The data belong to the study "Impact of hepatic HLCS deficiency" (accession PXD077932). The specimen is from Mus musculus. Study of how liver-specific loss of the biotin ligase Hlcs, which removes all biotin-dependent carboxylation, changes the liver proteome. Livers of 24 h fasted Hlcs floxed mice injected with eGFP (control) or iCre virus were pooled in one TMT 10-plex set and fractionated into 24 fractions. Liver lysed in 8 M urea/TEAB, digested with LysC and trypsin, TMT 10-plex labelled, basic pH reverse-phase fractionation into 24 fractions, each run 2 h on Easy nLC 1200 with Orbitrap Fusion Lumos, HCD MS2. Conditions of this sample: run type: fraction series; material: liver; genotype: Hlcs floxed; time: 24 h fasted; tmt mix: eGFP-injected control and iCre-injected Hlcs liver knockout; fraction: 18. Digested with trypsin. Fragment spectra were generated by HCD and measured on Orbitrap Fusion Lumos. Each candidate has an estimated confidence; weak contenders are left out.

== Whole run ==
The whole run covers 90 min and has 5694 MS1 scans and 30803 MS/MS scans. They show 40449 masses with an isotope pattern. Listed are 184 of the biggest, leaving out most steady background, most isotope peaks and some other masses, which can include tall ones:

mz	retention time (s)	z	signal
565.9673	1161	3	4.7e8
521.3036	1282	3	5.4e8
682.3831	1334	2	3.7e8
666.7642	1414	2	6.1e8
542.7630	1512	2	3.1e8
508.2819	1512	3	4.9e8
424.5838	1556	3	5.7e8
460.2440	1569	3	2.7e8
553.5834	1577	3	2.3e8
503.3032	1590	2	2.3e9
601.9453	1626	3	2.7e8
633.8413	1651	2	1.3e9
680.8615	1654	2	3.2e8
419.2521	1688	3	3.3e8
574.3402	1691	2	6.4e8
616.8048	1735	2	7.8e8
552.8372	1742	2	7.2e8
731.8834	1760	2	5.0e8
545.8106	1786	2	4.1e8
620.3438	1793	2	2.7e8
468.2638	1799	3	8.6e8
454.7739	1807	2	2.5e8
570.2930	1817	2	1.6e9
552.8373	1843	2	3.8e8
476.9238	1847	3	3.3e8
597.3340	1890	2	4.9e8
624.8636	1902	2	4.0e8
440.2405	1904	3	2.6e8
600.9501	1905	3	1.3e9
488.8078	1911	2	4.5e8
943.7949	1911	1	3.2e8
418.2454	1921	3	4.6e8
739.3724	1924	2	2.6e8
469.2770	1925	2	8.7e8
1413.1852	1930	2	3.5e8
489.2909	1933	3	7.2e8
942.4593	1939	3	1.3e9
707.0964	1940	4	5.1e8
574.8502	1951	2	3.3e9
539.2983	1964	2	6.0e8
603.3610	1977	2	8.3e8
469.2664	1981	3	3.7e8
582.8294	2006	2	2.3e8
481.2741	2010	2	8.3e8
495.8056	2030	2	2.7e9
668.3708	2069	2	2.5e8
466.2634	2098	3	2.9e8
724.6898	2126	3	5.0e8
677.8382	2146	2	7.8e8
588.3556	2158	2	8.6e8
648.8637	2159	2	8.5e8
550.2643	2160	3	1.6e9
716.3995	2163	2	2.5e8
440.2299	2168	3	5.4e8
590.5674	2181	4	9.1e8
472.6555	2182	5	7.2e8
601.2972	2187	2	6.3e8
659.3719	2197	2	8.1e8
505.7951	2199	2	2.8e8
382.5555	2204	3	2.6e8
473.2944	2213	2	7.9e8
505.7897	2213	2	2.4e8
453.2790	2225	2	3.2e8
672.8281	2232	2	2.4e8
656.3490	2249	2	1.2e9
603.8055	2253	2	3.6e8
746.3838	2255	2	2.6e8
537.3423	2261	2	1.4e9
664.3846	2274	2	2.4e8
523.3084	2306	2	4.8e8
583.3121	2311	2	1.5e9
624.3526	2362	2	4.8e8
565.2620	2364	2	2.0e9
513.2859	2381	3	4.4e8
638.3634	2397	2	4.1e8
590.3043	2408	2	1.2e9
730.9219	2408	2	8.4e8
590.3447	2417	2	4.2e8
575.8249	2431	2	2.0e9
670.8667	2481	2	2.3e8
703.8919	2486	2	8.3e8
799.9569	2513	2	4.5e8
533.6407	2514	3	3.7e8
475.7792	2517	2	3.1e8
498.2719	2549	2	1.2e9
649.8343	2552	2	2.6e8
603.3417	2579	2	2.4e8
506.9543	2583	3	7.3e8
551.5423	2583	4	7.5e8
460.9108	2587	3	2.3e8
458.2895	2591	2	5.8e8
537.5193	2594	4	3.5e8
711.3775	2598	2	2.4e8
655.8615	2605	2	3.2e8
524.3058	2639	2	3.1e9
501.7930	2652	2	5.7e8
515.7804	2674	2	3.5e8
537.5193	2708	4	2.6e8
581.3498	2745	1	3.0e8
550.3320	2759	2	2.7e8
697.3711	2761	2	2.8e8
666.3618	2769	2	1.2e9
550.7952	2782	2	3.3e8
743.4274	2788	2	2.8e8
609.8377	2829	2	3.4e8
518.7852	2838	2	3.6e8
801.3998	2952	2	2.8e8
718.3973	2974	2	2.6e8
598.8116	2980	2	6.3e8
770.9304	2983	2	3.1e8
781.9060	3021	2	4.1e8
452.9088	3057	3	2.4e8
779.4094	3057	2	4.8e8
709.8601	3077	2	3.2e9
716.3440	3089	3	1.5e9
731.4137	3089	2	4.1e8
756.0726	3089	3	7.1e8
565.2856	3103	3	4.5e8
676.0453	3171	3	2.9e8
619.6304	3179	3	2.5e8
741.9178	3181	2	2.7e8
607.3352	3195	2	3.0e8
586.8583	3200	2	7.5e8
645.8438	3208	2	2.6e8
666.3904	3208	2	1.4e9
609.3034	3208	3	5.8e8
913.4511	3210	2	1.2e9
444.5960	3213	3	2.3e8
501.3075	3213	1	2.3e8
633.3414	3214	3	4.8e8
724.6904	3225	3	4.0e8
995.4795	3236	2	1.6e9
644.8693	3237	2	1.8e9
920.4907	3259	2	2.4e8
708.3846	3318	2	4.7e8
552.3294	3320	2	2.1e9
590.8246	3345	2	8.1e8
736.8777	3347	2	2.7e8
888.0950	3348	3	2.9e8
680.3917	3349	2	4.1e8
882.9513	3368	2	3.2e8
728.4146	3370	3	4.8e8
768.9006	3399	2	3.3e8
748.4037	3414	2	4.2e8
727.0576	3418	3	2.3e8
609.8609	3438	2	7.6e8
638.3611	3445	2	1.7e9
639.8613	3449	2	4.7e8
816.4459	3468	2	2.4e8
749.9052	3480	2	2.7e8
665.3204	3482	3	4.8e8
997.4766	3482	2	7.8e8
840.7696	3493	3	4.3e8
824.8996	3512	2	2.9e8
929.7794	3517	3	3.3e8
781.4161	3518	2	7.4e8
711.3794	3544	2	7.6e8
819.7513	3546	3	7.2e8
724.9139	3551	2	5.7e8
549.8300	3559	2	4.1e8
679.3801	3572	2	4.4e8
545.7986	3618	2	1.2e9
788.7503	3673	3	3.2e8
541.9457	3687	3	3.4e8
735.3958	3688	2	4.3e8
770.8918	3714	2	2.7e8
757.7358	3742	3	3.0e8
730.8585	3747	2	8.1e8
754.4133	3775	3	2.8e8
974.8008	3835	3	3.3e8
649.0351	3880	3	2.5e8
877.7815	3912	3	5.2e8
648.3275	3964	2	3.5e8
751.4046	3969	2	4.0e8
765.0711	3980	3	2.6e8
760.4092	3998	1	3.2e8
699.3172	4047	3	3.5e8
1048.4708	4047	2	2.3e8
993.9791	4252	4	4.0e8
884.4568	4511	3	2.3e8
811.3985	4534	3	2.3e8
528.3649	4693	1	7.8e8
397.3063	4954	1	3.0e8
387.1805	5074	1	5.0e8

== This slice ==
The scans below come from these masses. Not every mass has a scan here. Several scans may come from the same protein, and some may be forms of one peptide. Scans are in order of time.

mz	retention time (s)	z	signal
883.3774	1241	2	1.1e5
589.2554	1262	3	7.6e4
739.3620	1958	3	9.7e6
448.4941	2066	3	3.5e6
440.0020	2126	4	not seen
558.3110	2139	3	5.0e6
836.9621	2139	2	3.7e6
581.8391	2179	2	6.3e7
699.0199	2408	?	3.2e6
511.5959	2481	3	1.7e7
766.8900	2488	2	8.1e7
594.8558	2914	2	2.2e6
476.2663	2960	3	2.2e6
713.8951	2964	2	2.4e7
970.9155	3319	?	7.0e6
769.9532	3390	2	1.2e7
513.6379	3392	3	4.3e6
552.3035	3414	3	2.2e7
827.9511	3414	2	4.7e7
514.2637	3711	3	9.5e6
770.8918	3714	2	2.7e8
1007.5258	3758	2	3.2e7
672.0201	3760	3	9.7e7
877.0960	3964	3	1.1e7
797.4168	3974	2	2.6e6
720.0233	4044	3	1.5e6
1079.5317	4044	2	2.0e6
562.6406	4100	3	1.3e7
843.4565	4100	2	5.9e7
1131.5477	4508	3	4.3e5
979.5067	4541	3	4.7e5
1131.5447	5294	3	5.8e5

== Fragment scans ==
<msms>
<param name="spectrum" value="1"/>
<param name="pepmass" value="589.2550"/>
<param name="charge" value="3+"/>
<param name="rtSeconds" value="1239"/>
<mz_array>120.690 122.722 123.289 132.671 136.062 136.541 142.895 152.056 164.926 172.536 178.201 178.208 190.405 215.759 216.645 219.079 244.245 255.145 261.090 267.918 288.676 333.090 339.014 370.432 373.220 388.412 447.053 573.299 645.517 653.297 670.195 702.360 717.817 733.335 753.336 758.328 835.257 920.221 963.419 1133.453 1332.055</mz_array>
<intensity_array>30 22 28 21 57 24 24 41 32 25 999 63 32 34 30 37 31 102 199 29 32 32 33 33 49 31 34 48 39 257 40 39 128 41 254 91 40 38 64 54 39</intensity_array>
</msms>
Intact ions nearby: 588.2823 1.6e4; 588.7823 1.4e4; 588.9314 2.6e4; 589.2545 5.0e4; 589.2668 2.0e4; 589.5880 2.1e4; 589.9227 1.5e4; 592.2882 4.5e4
Fragment ions:
373.220  y3
573.299  y5
733.335  y6
963.419  y8
653.297  y11 2+
717.817  y12 2+
753.336  y13 2+
261.090  b2
255.145  y2-NH3
Possible sequences:
- [+42.0106]-AM[+15.9949]AEGERTEC[+57.0215]AETPR, probability 0.99

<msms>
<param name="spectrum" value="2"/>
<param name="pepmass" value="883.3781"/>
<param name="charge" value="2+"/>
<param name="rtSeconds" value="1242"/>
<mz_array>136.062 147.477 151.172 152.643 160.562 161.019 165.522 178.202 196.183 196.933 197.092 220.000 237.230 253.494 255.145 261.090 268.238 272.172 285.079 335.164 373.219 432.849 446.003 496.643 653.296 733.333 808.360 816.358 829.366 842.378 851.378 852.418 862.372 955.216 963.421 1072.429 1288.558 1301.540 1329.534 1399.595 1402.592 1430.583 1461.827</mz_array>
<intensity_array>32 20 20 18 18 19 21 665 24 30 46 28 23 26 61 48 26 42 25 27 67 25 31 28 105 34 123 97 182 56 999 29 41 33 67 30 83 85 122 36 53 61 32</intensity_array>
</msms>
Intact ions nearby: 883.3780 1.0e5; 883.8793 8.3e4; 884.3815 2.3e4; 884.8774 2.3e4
Same neutral mass as scan 1, at another charge and at about the same time. The peaks in common include scan 1's b2, y3, y6, y8 and y11 2+.
Fragment ions:
272.172  y2
373.219  y3
733.333  y6
862.372  y7
963.421  y8
653.296  y11 2+
261.090  b2
255.145  y2-NH3
1288.558  y11-NH3
197.092  b2-CH4SO
1329.534  b12-CH4SO
1430.583  b13-CH4SO
851.378  parent-CH4SO 2+
Possible sequences:
- [+42.0106]-AM[+15.9949]AEGERTEC[+57.0215]AETPR, probability 0.99

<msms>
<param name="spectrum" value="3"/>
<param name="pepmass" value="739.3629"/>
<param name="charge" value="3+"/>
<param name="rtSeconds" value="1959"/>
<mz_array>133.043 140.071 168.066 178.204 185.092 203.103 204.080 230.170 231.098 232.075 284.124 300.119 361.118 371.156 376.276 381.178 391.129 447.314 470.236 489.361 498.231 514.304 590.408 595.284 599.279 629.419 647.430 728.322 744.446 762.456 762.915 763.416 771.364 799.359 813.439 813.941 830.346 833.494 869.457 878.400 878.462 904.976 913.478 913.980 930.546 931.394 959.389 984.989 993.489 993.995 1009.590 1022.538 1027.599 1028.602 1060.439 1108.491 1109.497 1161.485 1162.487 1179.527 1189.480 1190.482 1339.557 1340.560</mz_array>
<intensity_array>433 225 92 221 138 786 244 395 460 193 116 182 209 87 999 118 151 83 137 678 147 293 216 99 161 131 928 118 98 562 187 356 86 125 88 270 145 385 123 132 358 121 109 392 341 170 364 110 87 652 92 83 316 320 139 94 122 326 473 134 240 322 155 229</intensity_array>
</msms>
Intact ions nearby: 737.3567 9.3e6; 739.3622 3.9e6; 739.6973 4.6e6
Fragment ions:
376.276  y1
489.361  y2
590.408  y3
647.430  y4
762.456  y5
833.494  y6
930.546  y7
1027.599  y8
514.304  y8 2+
762.915  y12 2+
813.439  y13 2+
913.478  y15 2+
993.489  y16 2+
231.098  b2
391.129  b3
1060.439  b9
1189.480  b10
629.419  y4-H2O
744.446  y5-H2O
1009.590  y8-H2O
984.989  y16-NH3 2+
203.103  a2
1161.485  a10
204.080  C[+57.0215]A-CO internal
232.075  C[+57.0215]A internal
284.124  PAD internal
361.118  EC[+57.0215]A internal
381.178  PPAD internal
470.236  TPRD internal
498.231  PRDE internal
595.284  PRDEP internal
133.043  Imm-C(cam)
230.170  whole tag
1028.602  y8 M+1
1190.482  b10 M+1
Possible sequences:
- TEC[+57.0215]AETPRDEPPADGTLK[+229.1629], probability 0.99

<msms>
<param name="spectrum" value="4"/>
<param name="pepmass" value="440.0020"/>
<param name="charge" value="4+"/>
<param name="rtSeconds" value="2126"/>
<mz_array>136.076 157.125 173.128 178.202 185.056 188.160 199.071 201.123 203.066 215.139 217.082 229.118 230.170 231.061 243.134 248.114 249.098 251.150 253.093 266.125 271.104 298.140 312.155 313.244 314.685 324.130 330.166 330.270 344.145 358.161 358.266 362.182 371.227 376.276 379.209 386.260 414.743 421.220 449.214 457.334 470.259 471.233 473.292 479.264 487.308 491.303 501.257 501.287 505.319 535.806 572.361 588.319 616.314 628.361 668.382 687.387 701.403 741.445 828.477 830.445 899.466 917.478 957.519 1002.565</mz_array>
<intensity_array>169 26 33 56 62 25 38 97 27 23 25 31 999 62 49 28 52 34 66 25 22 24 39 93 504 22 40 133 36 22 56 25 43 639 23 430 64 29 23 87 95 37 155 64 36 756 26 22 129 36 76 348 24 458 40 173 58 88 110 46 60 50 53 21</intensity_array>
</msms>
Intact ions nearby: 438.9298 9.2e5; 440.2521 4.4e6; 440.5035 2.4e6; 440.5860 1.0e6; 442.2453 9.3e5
Fragment ions:
376.276  y1
491.303  y2
628.361  y3
314.685  y3 2+
741.445  y4
371.227  y4 2+
828.477  y5
414.743  y5 2+
957.519  y6
479.264  y6 2+
535.806  y7 2+
457.334  b2
572.361  b3
687.387  b4
358.266  y1-H2O
473.292  y2-H2O
470.259  y6-H2O 2+
173.128  SL-CO internal
199.071  ES-H2O internal
201.123  SL internal
203.066  DD-CO internal
215.139  IE-CO internal
217.082  ES internal
229.118  DI internal
231.061  DD internal
243.134  IE internal
251.150  LH internal
253.093  HD internal
312.155  IES-H2O internal
330.166  IES internal
344.145  DDI internal
358.161  DIE internal
588.319  K[+229.1629]DD internal
701.403  K[+229.1629]DDI internal
230.170  whole tag
Possible sequences:
- VK[+229.1629]DDIESLHDK[+229.1629], probability 0.99

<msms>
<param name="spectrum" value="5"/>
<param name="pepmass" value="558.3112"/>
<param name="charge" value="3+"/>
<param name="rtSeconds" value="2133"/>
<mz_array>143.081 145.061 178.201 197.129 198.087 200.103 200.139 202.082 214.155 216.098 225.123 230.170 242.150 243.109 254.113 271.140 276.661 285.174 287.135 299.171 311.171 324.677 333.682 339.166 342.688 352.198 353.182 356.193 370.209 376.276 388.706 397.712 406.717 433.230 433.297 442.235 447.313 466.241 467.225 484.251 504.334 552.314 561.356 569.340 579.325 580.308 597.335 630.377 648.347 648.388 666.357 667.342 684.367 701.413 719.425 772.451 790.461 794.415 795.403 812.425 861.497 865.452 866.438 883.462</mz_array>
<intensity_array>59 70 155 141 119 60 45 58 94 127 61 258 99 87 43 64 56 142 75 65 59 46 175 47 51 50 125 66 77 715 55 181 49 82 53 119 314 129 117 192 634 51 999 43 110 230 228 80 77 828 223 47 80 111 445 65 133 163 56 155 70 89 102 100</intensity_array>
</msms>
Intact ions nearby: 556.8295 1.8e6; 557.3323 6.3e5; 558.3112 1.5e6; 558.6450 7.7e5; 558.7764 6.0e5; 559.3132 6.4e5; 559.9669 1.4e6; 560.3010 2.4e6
Fragment ions:
376.276  y1
447.313  y2
504.334  y3
561.356  y4
648.388  y5
719.425  y6
790.461  y7
861.497  y8
242.150  b2
370.209  b3
484.251  b4
597.335  b5
684.367  b6
812.425  b7
883.462  b8
630.377  y5-H2O
701.413  y6-H2O
772.451  y7-H2O
225.123  b2-NH3
352.198  b3-H2O
353.182  b3-NH3
466.241  b4-H2O
467.225  b4-NH3
579.325  b5-H2O
580.308  b5-NH3
666.357  b6-H2O
667.342  b6-NH3
794.415  b7-H2O
795.403  b7-NH3
865.452  b8-H2O
866.438  b8-NH3
214.155  a2
569.340  a5
143.081  AA internal
145.061  SG internal
198.087  SQ-H2O internal
200.103  QA internal
202.082  SGG internal
216.098  SQ internal
243.109  QN internal
271.140  QAA internal
287.135  SQA internal
356.193  LQN internal
230.170  whole tag
Possible sequences:
- QLQNISQAAASGGAK[+229.1629], probability 0.99

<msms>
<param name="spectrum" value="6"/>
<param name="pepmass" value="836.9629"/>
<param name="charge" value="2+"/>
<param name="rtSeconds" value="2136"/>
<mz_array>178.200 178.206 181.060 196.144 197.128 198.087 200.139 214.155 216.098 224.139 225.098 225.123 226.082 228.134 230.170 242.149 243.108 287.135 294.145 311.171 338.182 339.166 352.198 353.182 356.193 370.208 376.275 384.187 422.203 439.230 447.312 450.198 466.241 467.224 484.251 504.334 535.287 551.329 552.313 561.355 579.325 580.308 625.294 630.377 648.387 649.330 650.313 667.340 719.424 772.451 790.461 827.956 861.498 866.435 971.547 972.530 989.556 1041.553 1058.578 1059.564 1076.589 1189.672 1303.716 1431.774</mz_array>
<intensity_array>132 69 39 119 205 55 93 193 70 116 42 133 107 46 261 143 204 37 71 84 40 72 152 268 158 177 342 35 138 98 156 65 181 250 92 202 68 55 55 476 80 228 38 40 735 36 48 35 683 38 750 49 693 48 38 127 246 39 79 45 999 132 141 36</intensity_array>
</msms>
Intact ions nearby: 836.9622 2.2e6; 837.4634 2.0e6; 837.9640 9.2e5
The same neutral mass as scan 5, at another charge and at about the same time. Recurring here: scan 5's y1, y2, y3, y4, y5, y6, y7 and y8.
Fragment ions:
376.275  y1
447.312  y2
504.334  y3
561.355  y4
648.387  y5
719.424  y6
790.461  y7
861.498  y8
989.556  y9
1076.589  y10
1189.672  y11
1303.716  y12
1431.774  y13
242.149  b2
370.208  b3
484.251  b4
630.377  y5-H2O
772.451  y7-H2O
971.547  y9-H2O
972.530  y9-NH3
1058.578  y10-H2O
1059.564  y10-NH3
224.139  b2-H2O
225.123  b2-NH3
352.198  b3-H2O
353.182  b3-NH3
466.241  b4-H2O
467.224  b4-NH3
579.325  b5-H2O
580.308  b5-NH3
667.340  b6-NH3
866.435  b8-NH3
214.155  a2
827.956  parent-H2O 2+
198.087  SQ-H2O internal
200.139  NI-CO internal
216.098  SQ internal
228.134  NI internal
243.108  QN internal
287.135  SQA internal
356.193  LQN internal
230.170  whole tag
Possible sequences:
- QLQNISQAAASGGAK[+229.1629], probability 0.99

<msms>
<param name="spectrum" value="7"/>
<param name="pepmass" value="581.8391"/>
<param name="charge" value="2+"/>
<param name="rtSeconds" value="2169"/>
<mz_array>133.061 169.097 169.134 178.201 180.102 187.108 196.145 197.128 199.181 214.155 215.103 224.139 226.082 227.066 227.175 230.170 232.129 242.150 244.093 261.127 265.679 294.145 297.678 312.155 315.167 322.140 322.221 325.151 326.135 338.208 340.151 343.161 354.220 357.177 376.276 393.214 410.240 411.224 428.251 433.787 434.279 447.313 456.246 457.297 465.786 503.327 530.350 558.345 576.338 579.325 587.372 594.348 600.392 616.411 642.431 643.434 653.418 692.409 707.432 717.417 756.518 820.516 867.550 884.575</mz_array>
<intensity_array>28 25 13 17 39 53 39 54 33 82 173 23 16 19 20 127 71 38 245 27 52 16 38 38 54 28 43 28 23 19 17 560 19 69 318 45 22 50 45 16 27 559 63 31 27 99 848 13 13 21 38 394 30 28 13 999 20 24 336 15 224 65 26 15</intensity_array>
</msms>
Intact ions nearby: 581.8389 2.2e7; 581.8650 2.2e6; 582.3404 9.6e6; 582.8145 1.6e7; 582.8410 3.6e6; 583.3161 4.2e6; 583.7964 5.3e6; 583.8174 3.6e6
Fragment ions: none made
Possible sequences: no peptide assigned

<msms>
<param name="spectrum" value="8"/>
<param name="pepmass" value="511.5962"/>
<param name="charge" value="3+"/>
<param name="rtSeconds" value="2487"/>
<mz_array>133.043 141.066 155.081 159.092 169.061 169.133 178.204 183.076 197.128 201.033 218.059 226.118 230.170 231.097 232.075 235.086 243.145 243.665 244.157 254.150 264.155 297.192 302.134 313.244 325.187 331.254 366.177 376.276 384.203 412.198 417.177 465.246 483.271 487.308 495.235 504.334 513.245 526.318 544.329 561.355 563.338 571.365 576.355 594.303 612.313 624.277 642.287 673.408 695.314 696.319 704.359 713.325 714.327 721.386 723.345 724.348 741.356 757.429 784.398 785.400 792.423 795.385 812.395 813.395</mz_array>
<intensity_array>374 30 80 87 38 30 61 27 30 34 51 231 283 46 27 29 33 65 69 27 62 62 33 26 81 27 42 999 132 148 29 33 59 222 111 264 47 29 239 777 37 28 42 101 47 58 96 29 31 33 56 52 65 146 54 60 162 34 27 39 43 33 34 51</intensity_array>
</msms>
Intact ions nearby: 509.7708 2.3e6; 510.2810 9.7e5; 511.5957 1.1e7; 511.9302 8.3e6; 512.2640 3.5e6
Fragment ions:
376.276  y1
504.334  y2
561.355  y3
721.386  y4
792.423  y5
197.128  b2
254.150  b3
325.187  b4
612.313  b6
741.356  b7
812.395  b8
487.308  y2-NH3
244.157  y2-NH3 2+
544.329  y3-NH3
704.359  y4-NH3
594.303  b6-H2O
723.345  b7-H2O
169.133  a2
297.192  a4
784.398  a8
155.081  PG internal
218.059  C[+57.0215]G internal
226.118  PGA internal
231.097  TE internal
232.075  AC[+57.0215] internal
302.134  TEA internal
412.198  PGAW internal
417.177  WTE internal
513.245  PGAWT internal
642.287  PGAWTE internal
133.043  Imm-C(cam)
159.092  Imm-W
230.170  whole tag
Possible sequences:
- VPGAWTEAC[+57.0215]GQK[+229.1629], probability 0.99

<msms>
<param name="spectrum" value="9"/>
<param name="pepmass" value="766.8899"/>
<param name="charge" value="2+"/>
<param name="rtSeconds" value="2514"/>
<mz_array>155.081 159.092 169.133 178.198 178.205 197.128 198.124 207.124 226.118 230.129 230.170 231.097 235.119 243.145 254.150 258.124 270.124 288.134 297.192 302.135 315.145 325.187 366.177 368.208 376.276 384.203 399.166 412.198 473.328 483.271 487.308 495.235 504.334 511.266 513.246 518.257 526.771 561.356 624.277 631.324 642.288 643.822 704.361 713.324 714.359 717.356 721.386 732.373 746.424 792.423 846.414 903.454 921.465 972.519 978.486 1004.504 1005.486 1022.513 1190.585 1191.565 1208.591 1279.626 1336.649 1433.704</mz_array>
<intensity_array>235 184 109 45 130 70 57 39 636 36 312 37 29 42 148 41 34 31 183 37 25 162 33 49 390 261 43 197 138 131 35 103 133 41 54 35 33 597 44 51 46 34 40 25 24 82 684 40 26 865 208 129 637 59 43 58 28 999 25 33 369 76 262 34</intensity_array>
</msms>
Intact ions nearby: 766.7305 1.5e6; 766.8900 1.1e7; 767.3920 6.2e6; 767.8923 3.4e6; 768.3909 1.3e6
Same neutral mass as scan 8, in a different charge state and at about the same time. Shared peaks include scan 8's b2, b3, b4, y1, y2, y3, y4 and y5.
Fragment ions:
376.276  y1
504.334  y2
561.356  y3
721.386  y4
792.423  y5
921.465  y6
1022.513  y7
1208.591  y8
1279.626  y9
1336.649  y10
1433.704  y11
717.356  y11 2+
197.128  b2
254.150  b3
325.187  b4
511.266  b5
487.308  y2-NH3
704.361  y4-NH3
903.454  y6-H2O
1004.504  y7-H2O
1005.486  y7-NH3
1190.585  y8-H2O
1191.565  y8-NH3
169.133  a2
297.192  a4
483.271  a5
155.081  PG internal
226.118  PGA internal
230.129  AW-CO internal
231.097  TE internal
258.124  AW internal
270.124  WT-H2O internal
288.134  WT internal
302.135  TEA internal
315.145  GAW internal
412.198  PGAW internal
513.246  PGAWT internal
642.288  PGAWTE internal
159.092  Imm-W
230.170  whole tag
Possible sequences:
- VPGAWTEAC[+57.0215]GQK[+229.1629], probability 0.99

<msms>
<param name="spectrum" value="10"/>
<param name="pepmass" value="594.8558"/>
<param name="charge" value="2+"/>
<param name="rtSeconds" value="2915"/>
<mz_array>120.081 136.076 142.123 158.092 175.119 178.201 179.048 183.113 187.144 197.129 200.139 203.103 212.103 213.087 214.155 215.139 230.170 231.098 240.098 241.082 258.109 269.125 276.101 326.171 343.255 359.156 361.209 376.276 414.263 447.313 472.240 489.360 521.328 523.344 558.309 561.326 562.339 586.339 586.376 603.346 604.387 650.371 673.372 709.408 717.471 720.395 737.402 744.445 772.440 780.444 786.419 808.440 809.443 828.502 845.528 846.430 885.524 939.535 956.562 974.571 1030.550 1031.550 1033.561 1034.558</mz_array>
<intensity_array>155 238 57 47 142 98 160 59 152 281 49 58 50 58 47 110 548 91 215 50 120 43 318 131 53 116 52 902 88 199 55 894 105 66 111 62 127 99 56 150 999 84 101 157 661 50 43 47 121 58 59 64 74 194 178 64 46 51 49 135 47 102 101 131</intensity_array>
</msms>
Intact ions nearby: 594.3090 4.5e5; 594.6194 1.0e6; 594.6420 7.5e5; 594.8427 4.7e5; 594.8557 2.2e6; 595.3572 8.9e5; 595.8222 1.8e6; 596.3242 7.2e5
Fragment ions:
376.276  y1
489.360  y2
604.387  y3
717.471  y4
845.528  y5
974.571  y6
215.139  b2
472.240  b4
586.376  y3-H2O
828.502  y5-NH3
414.263  y5-H2O 2+
956.562  y6-H2O
197.129  b2-H2O
326.171  b3-H2O
187.144  a2
586.339  parent-NH3 2+
203.103  TE-CO internal
213.087  TE-H2O internal
231.098  TE internal
240.098  EQ-H2O internal
258.109  EQ internal
359.156  TEQ internal
230.170  whole tag
Possible sequences:
- LTEQLDLK[+229.1629], probability 0.99

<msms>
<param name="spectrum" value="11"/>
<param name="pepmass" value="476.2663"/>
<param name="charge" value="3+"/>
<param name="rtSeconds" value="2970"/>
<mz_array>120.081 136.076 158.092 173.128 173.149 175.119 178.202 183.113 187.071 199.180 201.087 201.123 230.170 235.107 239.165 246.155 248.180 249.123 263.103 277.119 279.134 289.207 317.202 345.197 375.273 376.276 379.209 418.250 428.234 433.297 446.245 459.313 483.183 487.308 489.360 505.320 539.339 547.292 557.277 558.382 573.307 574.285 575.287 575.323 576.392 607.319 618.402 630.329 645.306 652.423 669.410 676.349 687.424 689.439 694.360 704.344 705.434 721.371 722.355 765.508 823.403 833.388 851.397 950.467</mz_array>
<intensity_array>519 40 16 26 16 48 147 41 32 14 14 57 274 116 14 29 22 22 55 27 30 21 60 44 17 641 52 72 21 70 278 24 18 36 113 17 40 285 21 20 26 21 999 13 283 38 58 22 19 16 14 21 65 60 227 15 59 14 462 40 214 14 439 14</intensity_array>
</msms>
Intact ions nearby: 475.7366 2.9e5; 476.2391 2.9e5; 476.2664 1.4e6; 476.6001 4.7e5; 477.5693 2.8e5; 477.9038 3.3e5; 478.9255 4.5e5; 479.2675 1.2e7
Fragment ions:
376.276  y1
239.165  y2 2+
576.392  y3
705.434  y4
317.202  b1
446.245  b2
575.287  b3
722.355  b4
851.397  b5
950.467  b6
459.313  y2-H2O
558.382  y3-H2O
687.424  y4-H2O
428.234  b2-H2O
557.277  b3-H2O
704.344  b4-H2O
833.388  b5-H2O
289.207  a1
418.250  a2
547.292  a3
694.360  a4
823.403  a5
173.128  VT-CO internal
183.113  VT-H2O internal
201.123  VT internal
249.123  EF-CO internal
277.119  EF internal
120.081  Imm-F
230.170  whole tag
Possible sequences:
- [+229.1629]-SEEFEVTK[+229.1629], probability 0.99

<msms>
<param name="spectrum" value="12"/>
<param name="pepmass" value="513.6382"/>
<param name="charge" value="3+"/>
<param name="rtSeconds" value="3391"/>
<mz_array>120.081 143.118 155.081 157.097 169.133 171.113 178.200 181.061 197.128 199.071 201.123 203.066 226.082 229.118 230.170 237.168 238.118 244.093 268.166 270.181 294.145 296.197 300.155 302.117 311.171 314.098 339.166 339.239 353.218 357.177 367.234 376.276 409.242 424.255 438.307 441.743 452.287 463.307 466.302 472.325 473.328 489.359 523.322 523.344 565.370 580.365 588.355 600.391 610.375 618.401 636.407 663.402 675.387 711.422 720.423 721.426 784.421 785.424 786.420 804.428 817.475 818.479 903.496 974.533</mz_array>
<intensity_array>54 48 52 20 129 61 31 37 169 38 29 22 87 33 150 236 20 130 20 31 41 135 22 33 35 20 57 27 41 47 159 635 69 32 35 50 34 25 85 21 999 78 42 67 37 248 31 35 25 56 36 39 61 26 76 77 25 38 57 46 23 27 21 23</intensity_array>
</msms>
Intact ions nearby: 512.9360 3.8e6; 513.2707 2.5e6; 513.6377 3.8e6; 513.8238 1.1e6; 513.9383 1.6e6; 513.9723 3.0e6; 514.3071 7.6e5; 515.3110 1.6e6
Fragment ions:
376.276  y1
473.328  y2
237.168  y2 2+
588.355  y3
675.387  y4
804.428  y5
903.496  y6
974.533  y7
720.423  y12 2+
157.097  b2
270.181  b3
367.234  b4
466.302  b5
565.370  b6
636.407  b7
786.420  y5-H2O
618.401  b7-H2O
339.239  a4
438.307  a5
143.118  GI-CO internal
169.133  PV-CO internal
171.113  GI internal
197.128  PV internal
201.123  VE-CO internal
203.066  SD internal
229.118  VE internal
268.166  GIP internal
296.197  PVV internal
300.155  AVE internal
230.170  whole tag
Possible sequences:
- VGIPVVAVESDPK[+229.1629], probability 0.99

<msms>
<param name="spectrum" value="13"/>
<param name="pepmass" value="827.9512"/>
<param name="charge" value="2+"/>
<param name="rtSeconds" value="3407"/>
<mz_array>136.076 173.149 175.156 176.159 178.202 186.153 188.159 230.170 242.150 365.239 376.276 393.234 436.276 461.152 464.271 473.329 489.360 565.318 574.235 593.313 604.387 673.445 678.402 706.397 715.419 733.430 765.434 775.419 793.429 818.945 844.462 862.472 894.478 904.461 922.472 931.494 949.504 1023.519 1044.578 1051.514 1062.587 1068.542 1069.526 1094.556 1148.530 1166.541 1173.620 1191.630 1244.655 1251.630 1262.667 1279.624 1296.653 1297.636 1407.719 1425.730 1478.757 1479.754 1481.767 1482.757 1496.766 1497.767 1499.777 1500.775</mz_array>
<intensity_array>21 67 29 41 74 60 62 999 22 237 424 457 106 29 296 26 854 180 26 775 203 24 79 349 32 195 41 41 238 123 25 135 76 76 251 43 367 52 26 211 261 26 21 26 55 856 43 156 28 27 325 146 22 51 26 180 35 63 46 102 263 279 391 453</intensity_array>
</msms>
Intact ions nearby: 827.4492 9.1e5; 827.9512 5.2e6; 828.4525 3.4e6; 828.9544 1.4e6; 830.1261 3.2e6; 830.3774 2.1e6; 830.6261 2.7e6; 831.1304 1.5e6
Fragment ions:
376.276  y1
489.360  y2
604.387  y3
733.430  y4
862.472  y5
949.504  y6
1062.587  y7
1191.630  y8
1262.667  y9
393.234  b1
464.271  b2
593.313  b3
706.397  b4
793.429  b5
922.472  b6
1051.514  b7
1166.541  b8
1279.624  b9
715.419  y4-H2O
844.462  y5-H2O
931.494  y6-H2O
1044.578  y7-H2O
1173.620  y8-H2O
1244.655  y9-H2O
775.419  b5-H2O
904.461  b6-H2O
1148.530  b8-H2O
365.239  a1
436.276  a2
565.318  a3
678.402  a4
765.434  a5
894.478  a6
1023.519  a7
1251.630  a9
818.945  parent-H2O 2+
461.152  SEED internal
136.076  Imm-Y
230.170  whole tag
Possible sequences:
- [+229.1629]-YAELSEEDLK[+229.1629], probability 0.99

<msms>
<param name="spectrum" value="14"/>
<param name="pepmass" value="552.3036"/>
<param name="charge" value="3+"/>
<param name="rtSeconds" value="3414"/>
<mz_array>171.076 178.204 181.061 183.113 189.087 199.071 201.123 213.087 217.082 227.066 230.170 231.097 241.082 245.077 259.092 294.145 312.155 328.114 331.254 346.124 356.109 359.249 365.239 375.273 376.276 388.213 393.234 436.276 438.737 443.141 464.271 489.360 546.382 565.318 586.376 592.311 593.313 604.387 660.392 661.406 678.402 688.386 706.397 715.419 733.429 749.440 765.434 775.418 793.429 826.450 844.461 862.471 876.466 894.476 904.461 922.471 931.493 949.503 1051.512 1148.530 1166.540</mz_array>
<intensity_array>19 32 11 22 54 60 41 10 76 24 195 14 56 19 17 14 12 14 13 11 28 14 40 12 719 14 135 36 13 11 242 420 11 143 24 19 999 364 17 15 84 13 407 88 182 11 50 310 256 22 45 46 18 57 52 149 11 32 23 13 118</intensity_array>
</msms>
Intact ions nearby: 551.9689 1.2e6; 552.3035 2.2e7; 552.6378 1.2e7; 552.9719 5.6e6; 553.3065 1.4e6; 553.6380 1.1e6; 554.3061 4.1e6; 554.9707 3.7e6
Same neutral mass as scan 13, at another charge and at about the same time. Shared peaks include that scan's b7, b8, y1, y2, y3, y4, y5 and y6.
Fragment ions:
376.276  y1
489.360  y2
604.387  y3
733.429  y4
862.471  y5
949.503  y6
393.234  b1
464.271  b2
593.313  b3
706.397  b4
793.429  b5
922.471  b6
1051.512  b7
1166.540  b8
359.249  y1-NH3
586.376  y3-H2O
715.419  y4-H2O
844.461  y5-H2O
931.493  y6-H2O
688.386  b4-H2O
775.418  b5-H2O
904.461  b6-H2O
1148.530  b8-H2O
365.239  a1
436.276  a2
565.318  a3
678.402  a4
765.434  a5
894.476  a6
183.113  LS-H2O internal
189.087  SE-CO internal
199.071  SE-H2O internal
201.123  LS internal
217.082  SE internal
227.066  ED-H2O internal
231.097  EE-CO internal
241.082  EE-H2O internal
245.077  ED internal
259.092  EE internal
328.114  SEE-H2O internal
346.124  SEE internal
230.170  whole tag
Possible sequences:
- [+229.1629]-YAELSEEDLK[+229.1629], probability 0.99

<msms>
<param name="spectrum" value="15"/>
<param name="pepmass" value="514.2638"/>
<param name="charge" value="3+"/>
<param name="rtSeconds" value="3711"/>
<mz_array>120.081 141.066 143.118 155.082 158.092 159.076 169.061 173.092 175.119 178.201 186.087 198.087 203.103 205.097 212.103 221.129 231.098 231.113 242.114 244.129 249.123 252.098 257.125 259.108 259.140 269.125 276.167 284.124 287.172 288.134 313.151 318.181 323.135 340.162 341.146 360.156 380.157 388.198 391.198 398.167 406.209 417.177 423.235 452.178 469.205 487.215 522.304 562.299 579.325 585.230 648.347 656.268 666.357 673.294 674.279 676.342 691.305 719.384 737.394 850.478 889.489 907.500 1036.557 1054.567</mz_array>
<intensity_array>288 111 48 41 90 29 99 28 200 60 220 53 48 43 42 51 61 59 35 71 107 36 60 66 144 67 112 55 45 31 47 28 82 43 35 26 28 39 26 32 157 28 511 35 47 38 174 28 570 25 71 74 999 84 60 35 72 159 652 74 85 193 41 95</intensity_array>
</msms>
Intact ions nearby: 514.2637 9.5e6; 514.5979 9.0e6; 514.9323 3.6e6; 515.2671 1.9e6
Fragment ions:
175.119  y1
276.167  y2
423.235  y3
522.304  y4
579.325  y5
666.357  y6
737.394  y7
850.478  y8
907.500  y9
1054.567  y10
186.087  b2
257.125  b3
487.215  b5
691.305  b7
259.140  y2-NH3
406.209  y3-NH3
562.299  y5-NH3
648.347  y6-H2O
719.384  y7-H2O
889.489  y9-H2O
1036.557  y10-H2O
169.061  b2-NH3
340.162  b4-H2O
341.146  b4-NH3
469.205  b5-H2O
673.294  b7-H2O
674.279  b7-NH3
158.092  a2
141.066  AS-H2O internal
155.082  AT-H2O internal
159.076  AS internal
173.092  AT internal
203.103  TE-CO internal
205.097  FG internal
221.129  FT-CO internal
231.098  TE internal
231.113  FT-H2O internal
244.129  SGV internal
249.123  FT internal
318.181  FGL internal
391.198  SGVF internal
120.081  Imm-F
Possible sequences:
- ANATEFGLASGVFTR, probability 0.99

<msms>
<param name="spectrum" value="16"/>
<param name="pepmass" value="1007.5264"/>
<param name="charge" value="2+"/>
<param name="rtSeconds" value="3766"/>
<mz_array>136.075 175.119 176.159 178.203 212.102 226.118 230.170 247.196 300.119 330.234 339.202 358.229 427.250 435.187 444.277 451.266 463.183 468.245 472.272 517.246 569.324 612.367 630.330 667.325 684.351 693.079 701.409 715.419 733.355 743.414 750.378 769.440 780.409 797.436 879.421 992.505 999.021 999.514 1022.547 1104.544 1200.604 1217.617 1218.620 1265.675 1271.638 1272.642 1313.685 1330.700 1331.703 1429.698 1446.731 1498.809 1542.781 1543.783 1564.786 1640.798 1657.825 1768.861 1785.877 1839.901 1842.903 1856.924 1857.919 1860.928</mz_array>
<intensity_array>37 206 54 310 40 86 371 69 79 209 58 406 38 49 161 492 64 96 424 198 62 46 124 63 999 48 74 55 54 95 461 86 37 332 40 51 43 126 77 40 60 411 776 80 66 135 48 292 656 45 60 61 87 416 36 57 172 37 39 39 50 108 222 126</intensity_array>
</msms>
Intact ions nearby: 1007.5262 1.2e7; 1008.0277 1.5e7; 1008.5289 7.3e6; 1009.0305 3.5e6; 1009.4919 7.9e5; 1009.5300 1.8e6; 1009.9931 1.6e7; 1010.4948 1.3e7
Fragment ions:
175.119  y1
451.266  y3
750.378  y6
879.421  y7
992.505  y8
1217.617  y10
1330.700  y11
1542.781  y13
358.229  b1
472.272  b2
569.324  b3
684.351  b4
797.436  b5
1022.547  b7
733.355  y6-NH3
1313.685  y11-NH3
667.325  b4-NH3
780.409  b5-NH3
330.234  a1
444.277  a2
769.440  a5
999.021  parent-NH3 2+
212.102  NP internal
226.118  PQ internal
300.119  PSD internal
339.202  IPQ internal
463.183  PSDY internal
468.245  PQLE internal
136.075  Imm-Y
230.170  whole tag
Possible sequences:
- [+229.1629]-QNPDIPQLEPSDYLR, probability 0.99

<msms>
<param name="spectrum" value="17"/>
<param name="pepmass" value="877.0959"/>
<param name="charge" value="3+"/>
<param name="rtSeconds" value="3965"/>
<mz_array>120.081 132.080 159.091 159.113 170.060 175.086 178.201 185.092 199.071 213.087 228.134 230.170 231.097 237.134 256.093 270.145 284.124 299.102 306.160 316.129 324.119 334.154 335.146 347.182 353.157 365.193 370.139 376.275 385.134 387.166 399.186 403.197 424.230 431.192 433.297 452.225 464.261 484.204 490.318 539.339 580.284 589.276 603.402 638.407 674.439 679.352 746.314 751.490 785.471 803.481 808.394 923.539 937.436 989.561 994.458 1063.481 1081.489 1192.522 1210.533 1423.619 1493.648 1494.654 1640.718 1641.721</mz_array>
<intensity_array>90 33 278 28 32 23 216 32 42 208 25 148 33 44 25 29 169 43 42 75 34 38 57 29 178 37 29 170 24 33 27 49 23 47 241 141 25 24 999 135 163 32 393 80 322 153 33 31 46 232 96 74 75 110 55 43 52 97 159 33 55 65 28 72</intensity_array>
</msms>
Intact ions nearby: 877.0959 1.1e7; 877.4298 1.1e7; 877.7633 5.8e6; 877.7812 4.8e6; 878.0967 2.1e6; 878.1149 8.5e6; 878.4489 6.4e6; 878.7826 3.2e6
Fragment ions:
376.275  y1
433.297  y2
490.318  y3
603.402  y4
674.439  y5
803.481  y6
989.561  y7
353.157  b3
452.225  b4
580.284  b5
679.352  b6
808.394  b7
937.436  b8
994.458  b9
1081.489  b10
1210.533  b11
1493.648  b14
1640.718  b15
785.471  y6-H2O
199.071  b2-NH3
335.146  b3-H2O
1063.481  b10-H2O
1192.522  b11-H2O
424.230  a4
185.092  PD-CO internal
213.087  PD internal
228.134  VQ internal
237.134  HV internal
284.124  PDA internal
306.160  FW-CO internal
316.129  WE internal
334.154  FW internal
365.193  QHV internal
387.166  WEA internal
431.192  PDAF internal
464.261  HVQV internal
746.314  PDAFWE internal
120.081  Imm-F
159.091  Imm-W
230.170  whole tag
1494.654  b14 M+1
Possible sequences:
- SQHVQVEEGSEPDAFWEALGGK[+229.1629], probability 0.99

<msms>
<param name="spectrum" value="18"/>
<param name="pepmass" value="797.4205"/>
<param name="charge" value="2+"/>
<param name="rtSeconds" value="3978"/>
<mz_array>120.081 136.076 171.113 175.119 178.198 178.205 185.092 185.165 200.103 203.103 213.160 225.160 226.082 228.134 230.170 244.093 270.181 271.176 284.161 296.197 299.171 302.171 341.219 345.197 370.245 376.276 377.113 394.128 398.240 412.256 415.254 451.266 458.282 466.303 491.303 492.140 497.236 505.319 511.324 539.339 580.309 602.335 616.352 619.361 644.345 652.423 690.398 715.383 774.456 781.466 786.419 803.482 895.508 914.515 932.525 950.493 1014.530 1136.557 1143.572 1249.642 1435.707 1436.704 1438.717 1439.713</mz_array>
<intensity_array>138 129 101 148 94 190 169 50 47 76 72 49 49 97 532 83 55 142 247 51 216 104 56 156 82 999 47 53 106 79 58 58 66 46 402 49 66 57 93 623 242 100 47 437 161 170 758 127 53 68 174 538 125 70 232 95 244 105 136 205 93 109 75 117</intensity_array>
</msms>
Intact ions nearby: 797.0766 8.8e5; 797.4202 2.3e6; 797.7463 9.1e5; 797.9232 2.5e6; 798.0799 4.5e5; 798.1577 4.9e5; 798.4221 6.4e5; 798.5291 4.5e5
Fragment ions:
175.119  y1
451.266  y3
580.309  y4
950.493  y8
1136.557  y10
1249.642  y11
345.197  b1
458.282  b2
644.345  b4
715.383  b5
786.419  b6
1014.530  b8
1143.572  b9
271.176  y2-NH3
616.352  a4
136.076  Imm-Y
230.170  whole tag
Possible sequences:
- [+229.1629]-DLGEAALN[+0.9840]EYLR, probability 0.99

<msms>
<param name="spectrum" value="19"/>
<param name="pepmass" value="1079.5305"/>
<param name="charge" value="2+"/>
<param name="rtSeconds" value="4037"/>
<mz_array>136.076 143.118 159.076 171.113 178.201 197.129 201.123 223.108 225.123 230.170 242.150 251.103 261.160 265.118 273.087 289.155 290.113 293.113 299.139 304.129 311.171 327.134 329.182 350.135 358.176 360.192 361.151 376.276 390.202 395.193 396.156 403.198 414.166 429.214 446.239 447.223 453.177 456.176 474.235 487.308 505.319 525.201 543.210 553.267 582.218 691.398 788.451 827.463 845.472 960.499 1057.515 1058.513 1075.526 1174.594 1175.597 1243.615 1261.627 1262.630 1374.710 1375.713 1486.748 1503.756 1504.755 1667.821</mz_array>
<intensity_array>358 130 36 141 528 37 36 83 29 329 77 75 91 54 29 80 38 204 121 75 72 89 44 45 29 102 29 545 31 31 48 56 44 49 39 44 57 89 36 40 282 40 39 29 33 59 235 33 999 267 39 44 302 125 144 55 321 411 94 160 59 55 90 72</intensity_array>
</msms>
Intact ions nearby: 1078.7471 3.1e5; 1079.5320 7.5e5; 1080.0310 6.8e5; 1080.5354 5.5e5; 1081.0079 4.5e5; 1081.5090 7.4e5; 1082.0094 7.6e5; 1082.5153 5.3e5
Fragment ions:
376.276  y1
505.319  y2
691.398  y3
788.451  y4
845.472  y5
960.499  y6
1075.526  y7
1174.594  y8
1261.627  y9
1374.710  y10
1503.756  y11
171.113  b2
242.150  b3
329.182  b4
487.308  y2-H2O
827.463  y5-H2O
1057.515  y7-H2O
1243.615  y9-H2O
311.171  b4-H2O
474.235  b5-H2O
143.118  a2
159.076  AS internal
201.123  IS internal
223.108  SY-CO internal
251.103  SY internal
265.118  YE-CO internal
293.113  YE internal
299.139  YY-CO internal
327.134  YY internal
396.156  SYY-H2O internal
414.166  SYY internal
456.176  YYE internal
543.210  SYYE internal
136.076  Imm-Y
230.170  whole tag
1058.513  y7-H2O M+1
1175.597  y8 M+1
1262.630  y9 M+1
1504.755  y11 M+1
Possible sequences:
- GLASYYEISVDDGPWEK[+229.1629], probability 0.99

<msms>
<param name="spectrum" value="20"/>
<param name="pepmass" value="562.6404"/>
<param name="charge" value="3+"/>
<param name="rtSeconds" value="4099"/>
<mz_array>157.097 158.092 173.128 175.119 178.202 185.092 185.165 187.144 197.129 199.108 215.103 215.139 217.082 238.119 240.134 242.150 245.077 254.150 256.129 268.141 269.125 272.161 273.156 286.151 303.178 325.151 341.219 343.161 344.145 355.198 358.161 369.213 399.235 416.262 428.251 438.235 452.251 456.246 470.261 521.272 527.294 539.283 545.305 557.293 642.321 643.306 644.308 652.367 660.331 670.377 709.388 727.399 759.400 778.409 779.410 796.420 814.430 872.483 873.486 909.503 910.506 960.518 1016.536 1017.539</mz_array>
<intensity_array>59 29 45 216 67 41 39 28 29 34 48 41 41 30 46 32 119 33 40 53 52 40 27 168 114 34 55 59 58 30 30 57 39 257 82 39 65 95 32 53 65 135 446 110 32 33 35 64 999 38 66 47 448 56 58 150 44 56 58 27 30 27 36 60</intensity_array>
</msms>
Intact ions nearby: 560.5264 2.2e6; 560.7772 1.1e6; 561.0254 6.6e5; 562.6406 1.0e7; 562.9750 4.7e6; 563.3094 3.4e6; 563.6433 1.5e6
Fragment ions:
175.119  y1
303.178  y2
416.262  y3
545.305  y4
273.156  y4 2+
660.331  y5
759.400  y6
872.483  y7
1016.536  y9
185.092  b2
343.161  b4
456.246  b5
557.293  b6
670.377  b7
727.399  b8
814.430  b9
158.092  y1-NH3
286.151  y2-NH3
399.235  y3-NH3
527.294  y4-H2O
642.321  y5-H2O
643.306  y5-NH3
325.151  b4-H2O
438.235  b5-H2O
539.283  b6-H2O
652.367  b7-H2O
709.388  b8-H2O
796.420  b9-H2O
909.503  b10-H2O
157.097  a2
428.251  a5
187.144  LT-CO internal
197.129  LT-H2O internal
199.108  PT internal
215.103  VD internal
215.139  LT internal
217.082  DE-CO internal
238.119  PTG-H2O internal
242.150  IQ internal
245.077  DE internal
254.150  TGL-H2O internal
256.129  PTG internal
272.161  TGL internal
344.145  VDE internal
358.161  DEI internal
369.213  PTGL internal
470.261  PTGLT internal
873.486  y7 M+1
910.506  b10-H2O M+1
Possible sequences:
- SPTGLTLGSLVDEIQR, probability 0.99

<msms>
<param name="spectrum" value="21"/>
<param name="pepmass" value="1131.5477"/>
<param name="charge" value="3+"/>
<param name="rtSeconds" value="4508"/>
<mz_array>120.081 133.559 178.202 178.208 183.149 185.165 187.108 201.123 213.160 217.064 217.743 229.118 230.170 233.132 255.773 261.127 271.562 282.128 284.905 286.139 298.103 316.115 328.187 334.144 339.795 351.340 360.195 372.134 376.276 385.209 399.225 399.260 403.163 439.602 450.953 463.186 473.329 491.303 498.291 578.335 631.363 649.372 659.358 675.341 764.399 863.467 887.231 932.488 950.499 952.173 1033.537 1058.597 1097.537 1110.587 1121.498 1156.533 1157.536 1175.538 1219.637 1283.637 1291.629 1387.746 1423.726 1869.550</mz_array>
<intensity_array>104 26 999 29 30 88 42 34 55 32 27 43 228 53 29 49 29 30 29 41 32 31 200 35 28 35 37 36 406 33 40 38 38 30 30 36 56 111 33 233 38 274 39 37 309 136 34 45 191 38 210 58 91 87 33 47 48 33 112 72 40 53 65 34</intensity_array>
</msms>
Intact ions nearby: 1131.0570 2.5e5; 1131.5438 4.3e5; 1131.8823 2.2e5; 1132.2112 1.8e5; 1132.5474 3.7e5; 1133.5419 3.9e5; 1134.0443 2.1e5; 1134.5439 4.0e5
Fragment ions:
376.276  y1
491.303  y2
578.335  y3
649.372  y4
764.399  y5
863.467  y6
950.499  y7
1097.537  y8
1283.637  y10
631.363  y4-H2O
932.488  y7-H2O
1033.537  y8-CH4SO
1219.637  y10-CH4SO
1423.726  y12-CH4SO
286.139  VDA internal
298.103  EEG-H2O internal
316.115  EEG internal
334.144  SVM[+15.9949] internal
120.081  Imm-F
230.170  whole tag
Possible sequences:
- [+229.1629]-DVAC[+57.0215]GTGVDSIMLVEEGFSVM[+15.9949]SVDASDK[+229.1629], probability 0.90

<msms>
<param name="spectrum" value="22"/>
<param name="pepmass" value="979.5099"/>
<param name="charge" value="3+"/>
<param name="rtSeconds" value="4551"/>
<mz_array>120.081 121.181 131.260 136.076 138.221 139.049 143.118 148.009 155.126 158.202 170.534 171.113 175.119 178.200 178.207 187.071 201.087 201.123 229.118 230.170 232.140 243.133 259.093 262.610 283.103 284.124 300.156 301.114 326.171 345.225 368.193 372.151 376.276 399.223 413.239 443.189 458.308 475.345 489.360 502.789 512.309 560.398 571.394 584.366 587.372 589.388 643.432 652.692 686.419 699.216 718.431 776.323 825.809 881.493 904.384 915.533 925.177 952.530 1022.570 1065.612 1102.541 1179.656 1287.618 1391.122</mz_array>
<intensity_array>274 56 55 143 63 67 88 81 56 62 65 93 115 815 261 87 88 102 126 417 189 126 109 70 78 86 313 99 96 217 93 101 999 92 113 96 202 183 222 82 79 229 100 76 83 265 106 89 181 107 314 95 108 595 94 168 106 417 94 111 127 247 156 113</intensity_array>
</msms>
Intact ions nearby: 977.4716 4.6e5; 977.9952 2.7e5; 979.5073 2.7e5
Fragment ions:
376.276  y1
475.345  y2
589.388  y3
718.431  y4
881.493  y5
952.530  y6
1065.612  y7
1179.656  y8
171.113  b2
300.156  b3
399.223  b4
512.309  b5
1102.541  b11
1287.618  b13
143.118  a2
187.071  DA internal
201.087  AE internal
201.123  EV-CO internal
229.118  EV internal
243.133  IE internal
259.093  EE internal
301.114  DAN internal
372.151  ADAN internal
413.239  AEVL internal
120.081  Imm-F
136.076  Imm-Y
230.170  whole tag
Possible sequences:
- VAEVLFDAADANAIEEVNLAYENVK[+229.1629], probability 0.99

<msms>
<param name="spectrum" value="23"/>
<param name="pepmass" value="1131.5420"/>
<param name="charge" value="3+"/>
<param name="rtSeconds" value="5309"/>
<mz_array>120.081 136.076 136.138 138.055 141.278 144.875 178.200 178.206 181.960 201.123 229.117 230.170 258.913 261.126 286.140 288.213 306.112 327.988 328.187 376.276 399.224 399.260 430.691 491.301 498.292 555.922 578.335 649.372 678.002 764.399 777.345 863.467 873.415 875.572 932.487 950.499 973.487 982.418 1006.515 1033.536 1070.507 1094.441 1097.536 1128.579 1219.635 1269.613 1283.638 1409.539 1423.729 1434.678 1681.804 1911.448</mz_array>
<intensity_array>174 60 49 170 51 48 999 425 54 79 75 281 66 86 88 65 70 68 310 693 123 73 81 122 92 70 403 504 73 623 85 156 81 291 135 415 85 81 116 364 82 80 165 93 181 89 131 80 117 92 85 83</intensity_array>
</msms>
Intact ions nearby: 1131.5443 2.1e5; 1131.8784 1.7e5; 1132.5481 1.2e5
Same precursor as scan 21, but 13 min later. The peaks in common include that scan's y2, y3, y4, y5, y6, y7, y8 and y10.
Fragment ions:
376.276  y1
491.301  y2
578.335  y3
649.372  y4
764.399  y5
863.467  y6
950.499  y7
1097.536  y8
1283.638  y10
873.415  y14 2+
932.487  y7-H2O
1033.536  y8-CH4SO
1219.635  y10-CH4SO
1423.729  y12-CH4SO
1681.804  y14-CH4SO
286.140  VDA internal
120.081  Imm-F
230.170  whole tag
Possible sequences:
- [+229.1629]-DVAC[+57.0215]GTGVDSIMLVEEGFSVM[+15.9949]SVDASDK[+229.1629], probability 0.90

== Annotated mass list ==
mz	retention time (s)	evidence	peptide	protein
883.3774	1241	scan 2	[+42.0106]-AM[+15.9949]AEGERTEC[+57.0215]AETPR	Ppp5c
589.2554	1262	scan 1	[+42.0106]-AM[+15.9949]AEGERTEC[+57.0215]AETPR	Ppp5c
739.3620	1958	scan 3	TEC[+57.0215]AETPRDEPPADGTLK[+229.1629]	Ppp5c
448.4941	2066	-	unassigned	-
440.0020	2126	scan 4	VK[+229.1629]DDIESLHDK[+229.1629]	Dync1h1
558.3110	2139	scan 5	QLQNISQAAASGGAK[+229.1629]	Dync1h1
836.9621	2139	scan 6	QLQNISQAAASGGAK[+229.1629]	Dync1h1
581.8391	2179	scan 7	unassigned	-
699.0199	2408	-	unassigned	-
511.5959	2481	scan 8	VPGAWTEAC[+57.0215]GQK[+229.1629]	Aldh1l1
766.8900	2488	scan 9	VPGAWTEAC[+57.0215]GQK[+229.1629]	Aldh1l1
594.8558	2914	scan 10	LTEQLDLK[+229.1629]	Trip11
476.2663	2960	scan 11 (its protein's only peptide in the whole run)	[+229.1629]-SEEFEVTK[+229.1629]	Mydgf (rests on one peptide)
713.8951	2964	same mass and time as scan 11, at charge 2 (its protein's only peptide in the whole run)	[+229.1629]-SEEFEVTK[+229.1629]	Mydgf (rests on one peptide)
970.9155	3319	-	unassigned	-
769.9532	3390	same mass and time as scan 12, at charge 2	VGIPVVAVESDPK[+229.1629]	Ehhadh
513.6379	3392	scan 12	VGIPVVAVESDPK[+229.1629]	Ehhadh
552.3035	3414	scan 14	[+229.1629]-YAELSEEDLK[+229.1629]	Nadk2
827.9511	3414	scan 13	[+229.1629]-YAELSEEDLK[+229.1629]	Nadk2
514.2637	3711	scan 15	ANATEFGLASGVFTR	Aldh1l1
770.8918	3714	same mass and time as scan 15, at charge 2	ANATEFGLASGVFTR	Aldh1l1
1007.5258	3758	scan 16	[+229.1629]-QNPDIPQLEPSDYLR	Ehhadh
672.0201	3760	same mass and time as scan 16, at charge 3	[+229.1629]-QNPDIPQLEPSDYLR	Ehhadh
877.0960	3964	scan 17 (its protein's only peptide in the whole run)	SQHVQVEEGSEPDAFWEALGGK[+229.1629]	Gsn (rests on one peptide)
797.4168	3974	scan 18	[+229.1629]-DLGEAALN[+0.9840]EYLR	Aldh1l1
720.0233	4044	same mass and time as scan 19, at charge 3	GLASYYEISVDDGPWEK[+229.1629]	Nadk2
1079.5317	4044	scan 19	GLASYYEISVDDGPWEK[+229.1629]	Nadk2
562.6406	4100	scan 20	SPTGLTLGSLVDEIQR	Ehhadh
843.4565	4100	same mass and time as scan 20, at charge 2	SPTGLTLGSLVDEIQR	Ehhadh
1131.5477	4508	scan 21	[+229.1629]-DVAC[+57.0215]GTGVDSIMLVEEGFSVM[+15.9949]SVDASDK[+229.1629]	Gnmt
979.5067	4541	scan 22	VAEVLFDAADANAIEEVNLAYENVK[+229.1629]	Dync1h1
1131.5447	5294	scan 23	[+229.1629]-DVAC[+57.0215]GTGVDSIMLVEEGFSVM[+15.9949]SVDASDK[+229.1629]	Gnmt

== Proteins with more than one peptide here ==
- Scans 1, 2 and 3: 2 peptides of Serine/threonine-protein phosphatase 5 (Ppp5c, Q60676). These scans cover residues 2-26 of its 499 residues.
- Scans 4, 5, 6 and 22: 3 peptides of Cytoplasmic dynein 1 heavy chain 1 (Dync1h1, Q9JHU4). These scans cover residues 505-529, 610-620 and 4486-4500 of its 4644 residues.
- Scans 8, 9, 15 and 18: 3 peptides of Cytosolic 10-formyltetrahydrofolate dehydrogenase (Aldh1l1, Q8R0Y6). These scans cover residues 230-241, 827-841 and 883-894 of its 902 residues.
- Scans 12, 16 and 20: 3 peptides of Peroxisomal bifunctional enzyme (Ehhadh, Q9DBM2). These scans cover residues 68-83, 317-329 and 680-694 of its 718 residues.
- Scans 13, 14 and 19: 2 peptides of NAD kinase 2, mitochondrial (Nadk2, Q8C5H8). These scans cover residues 77-86 and 296-312 of its 452 residues.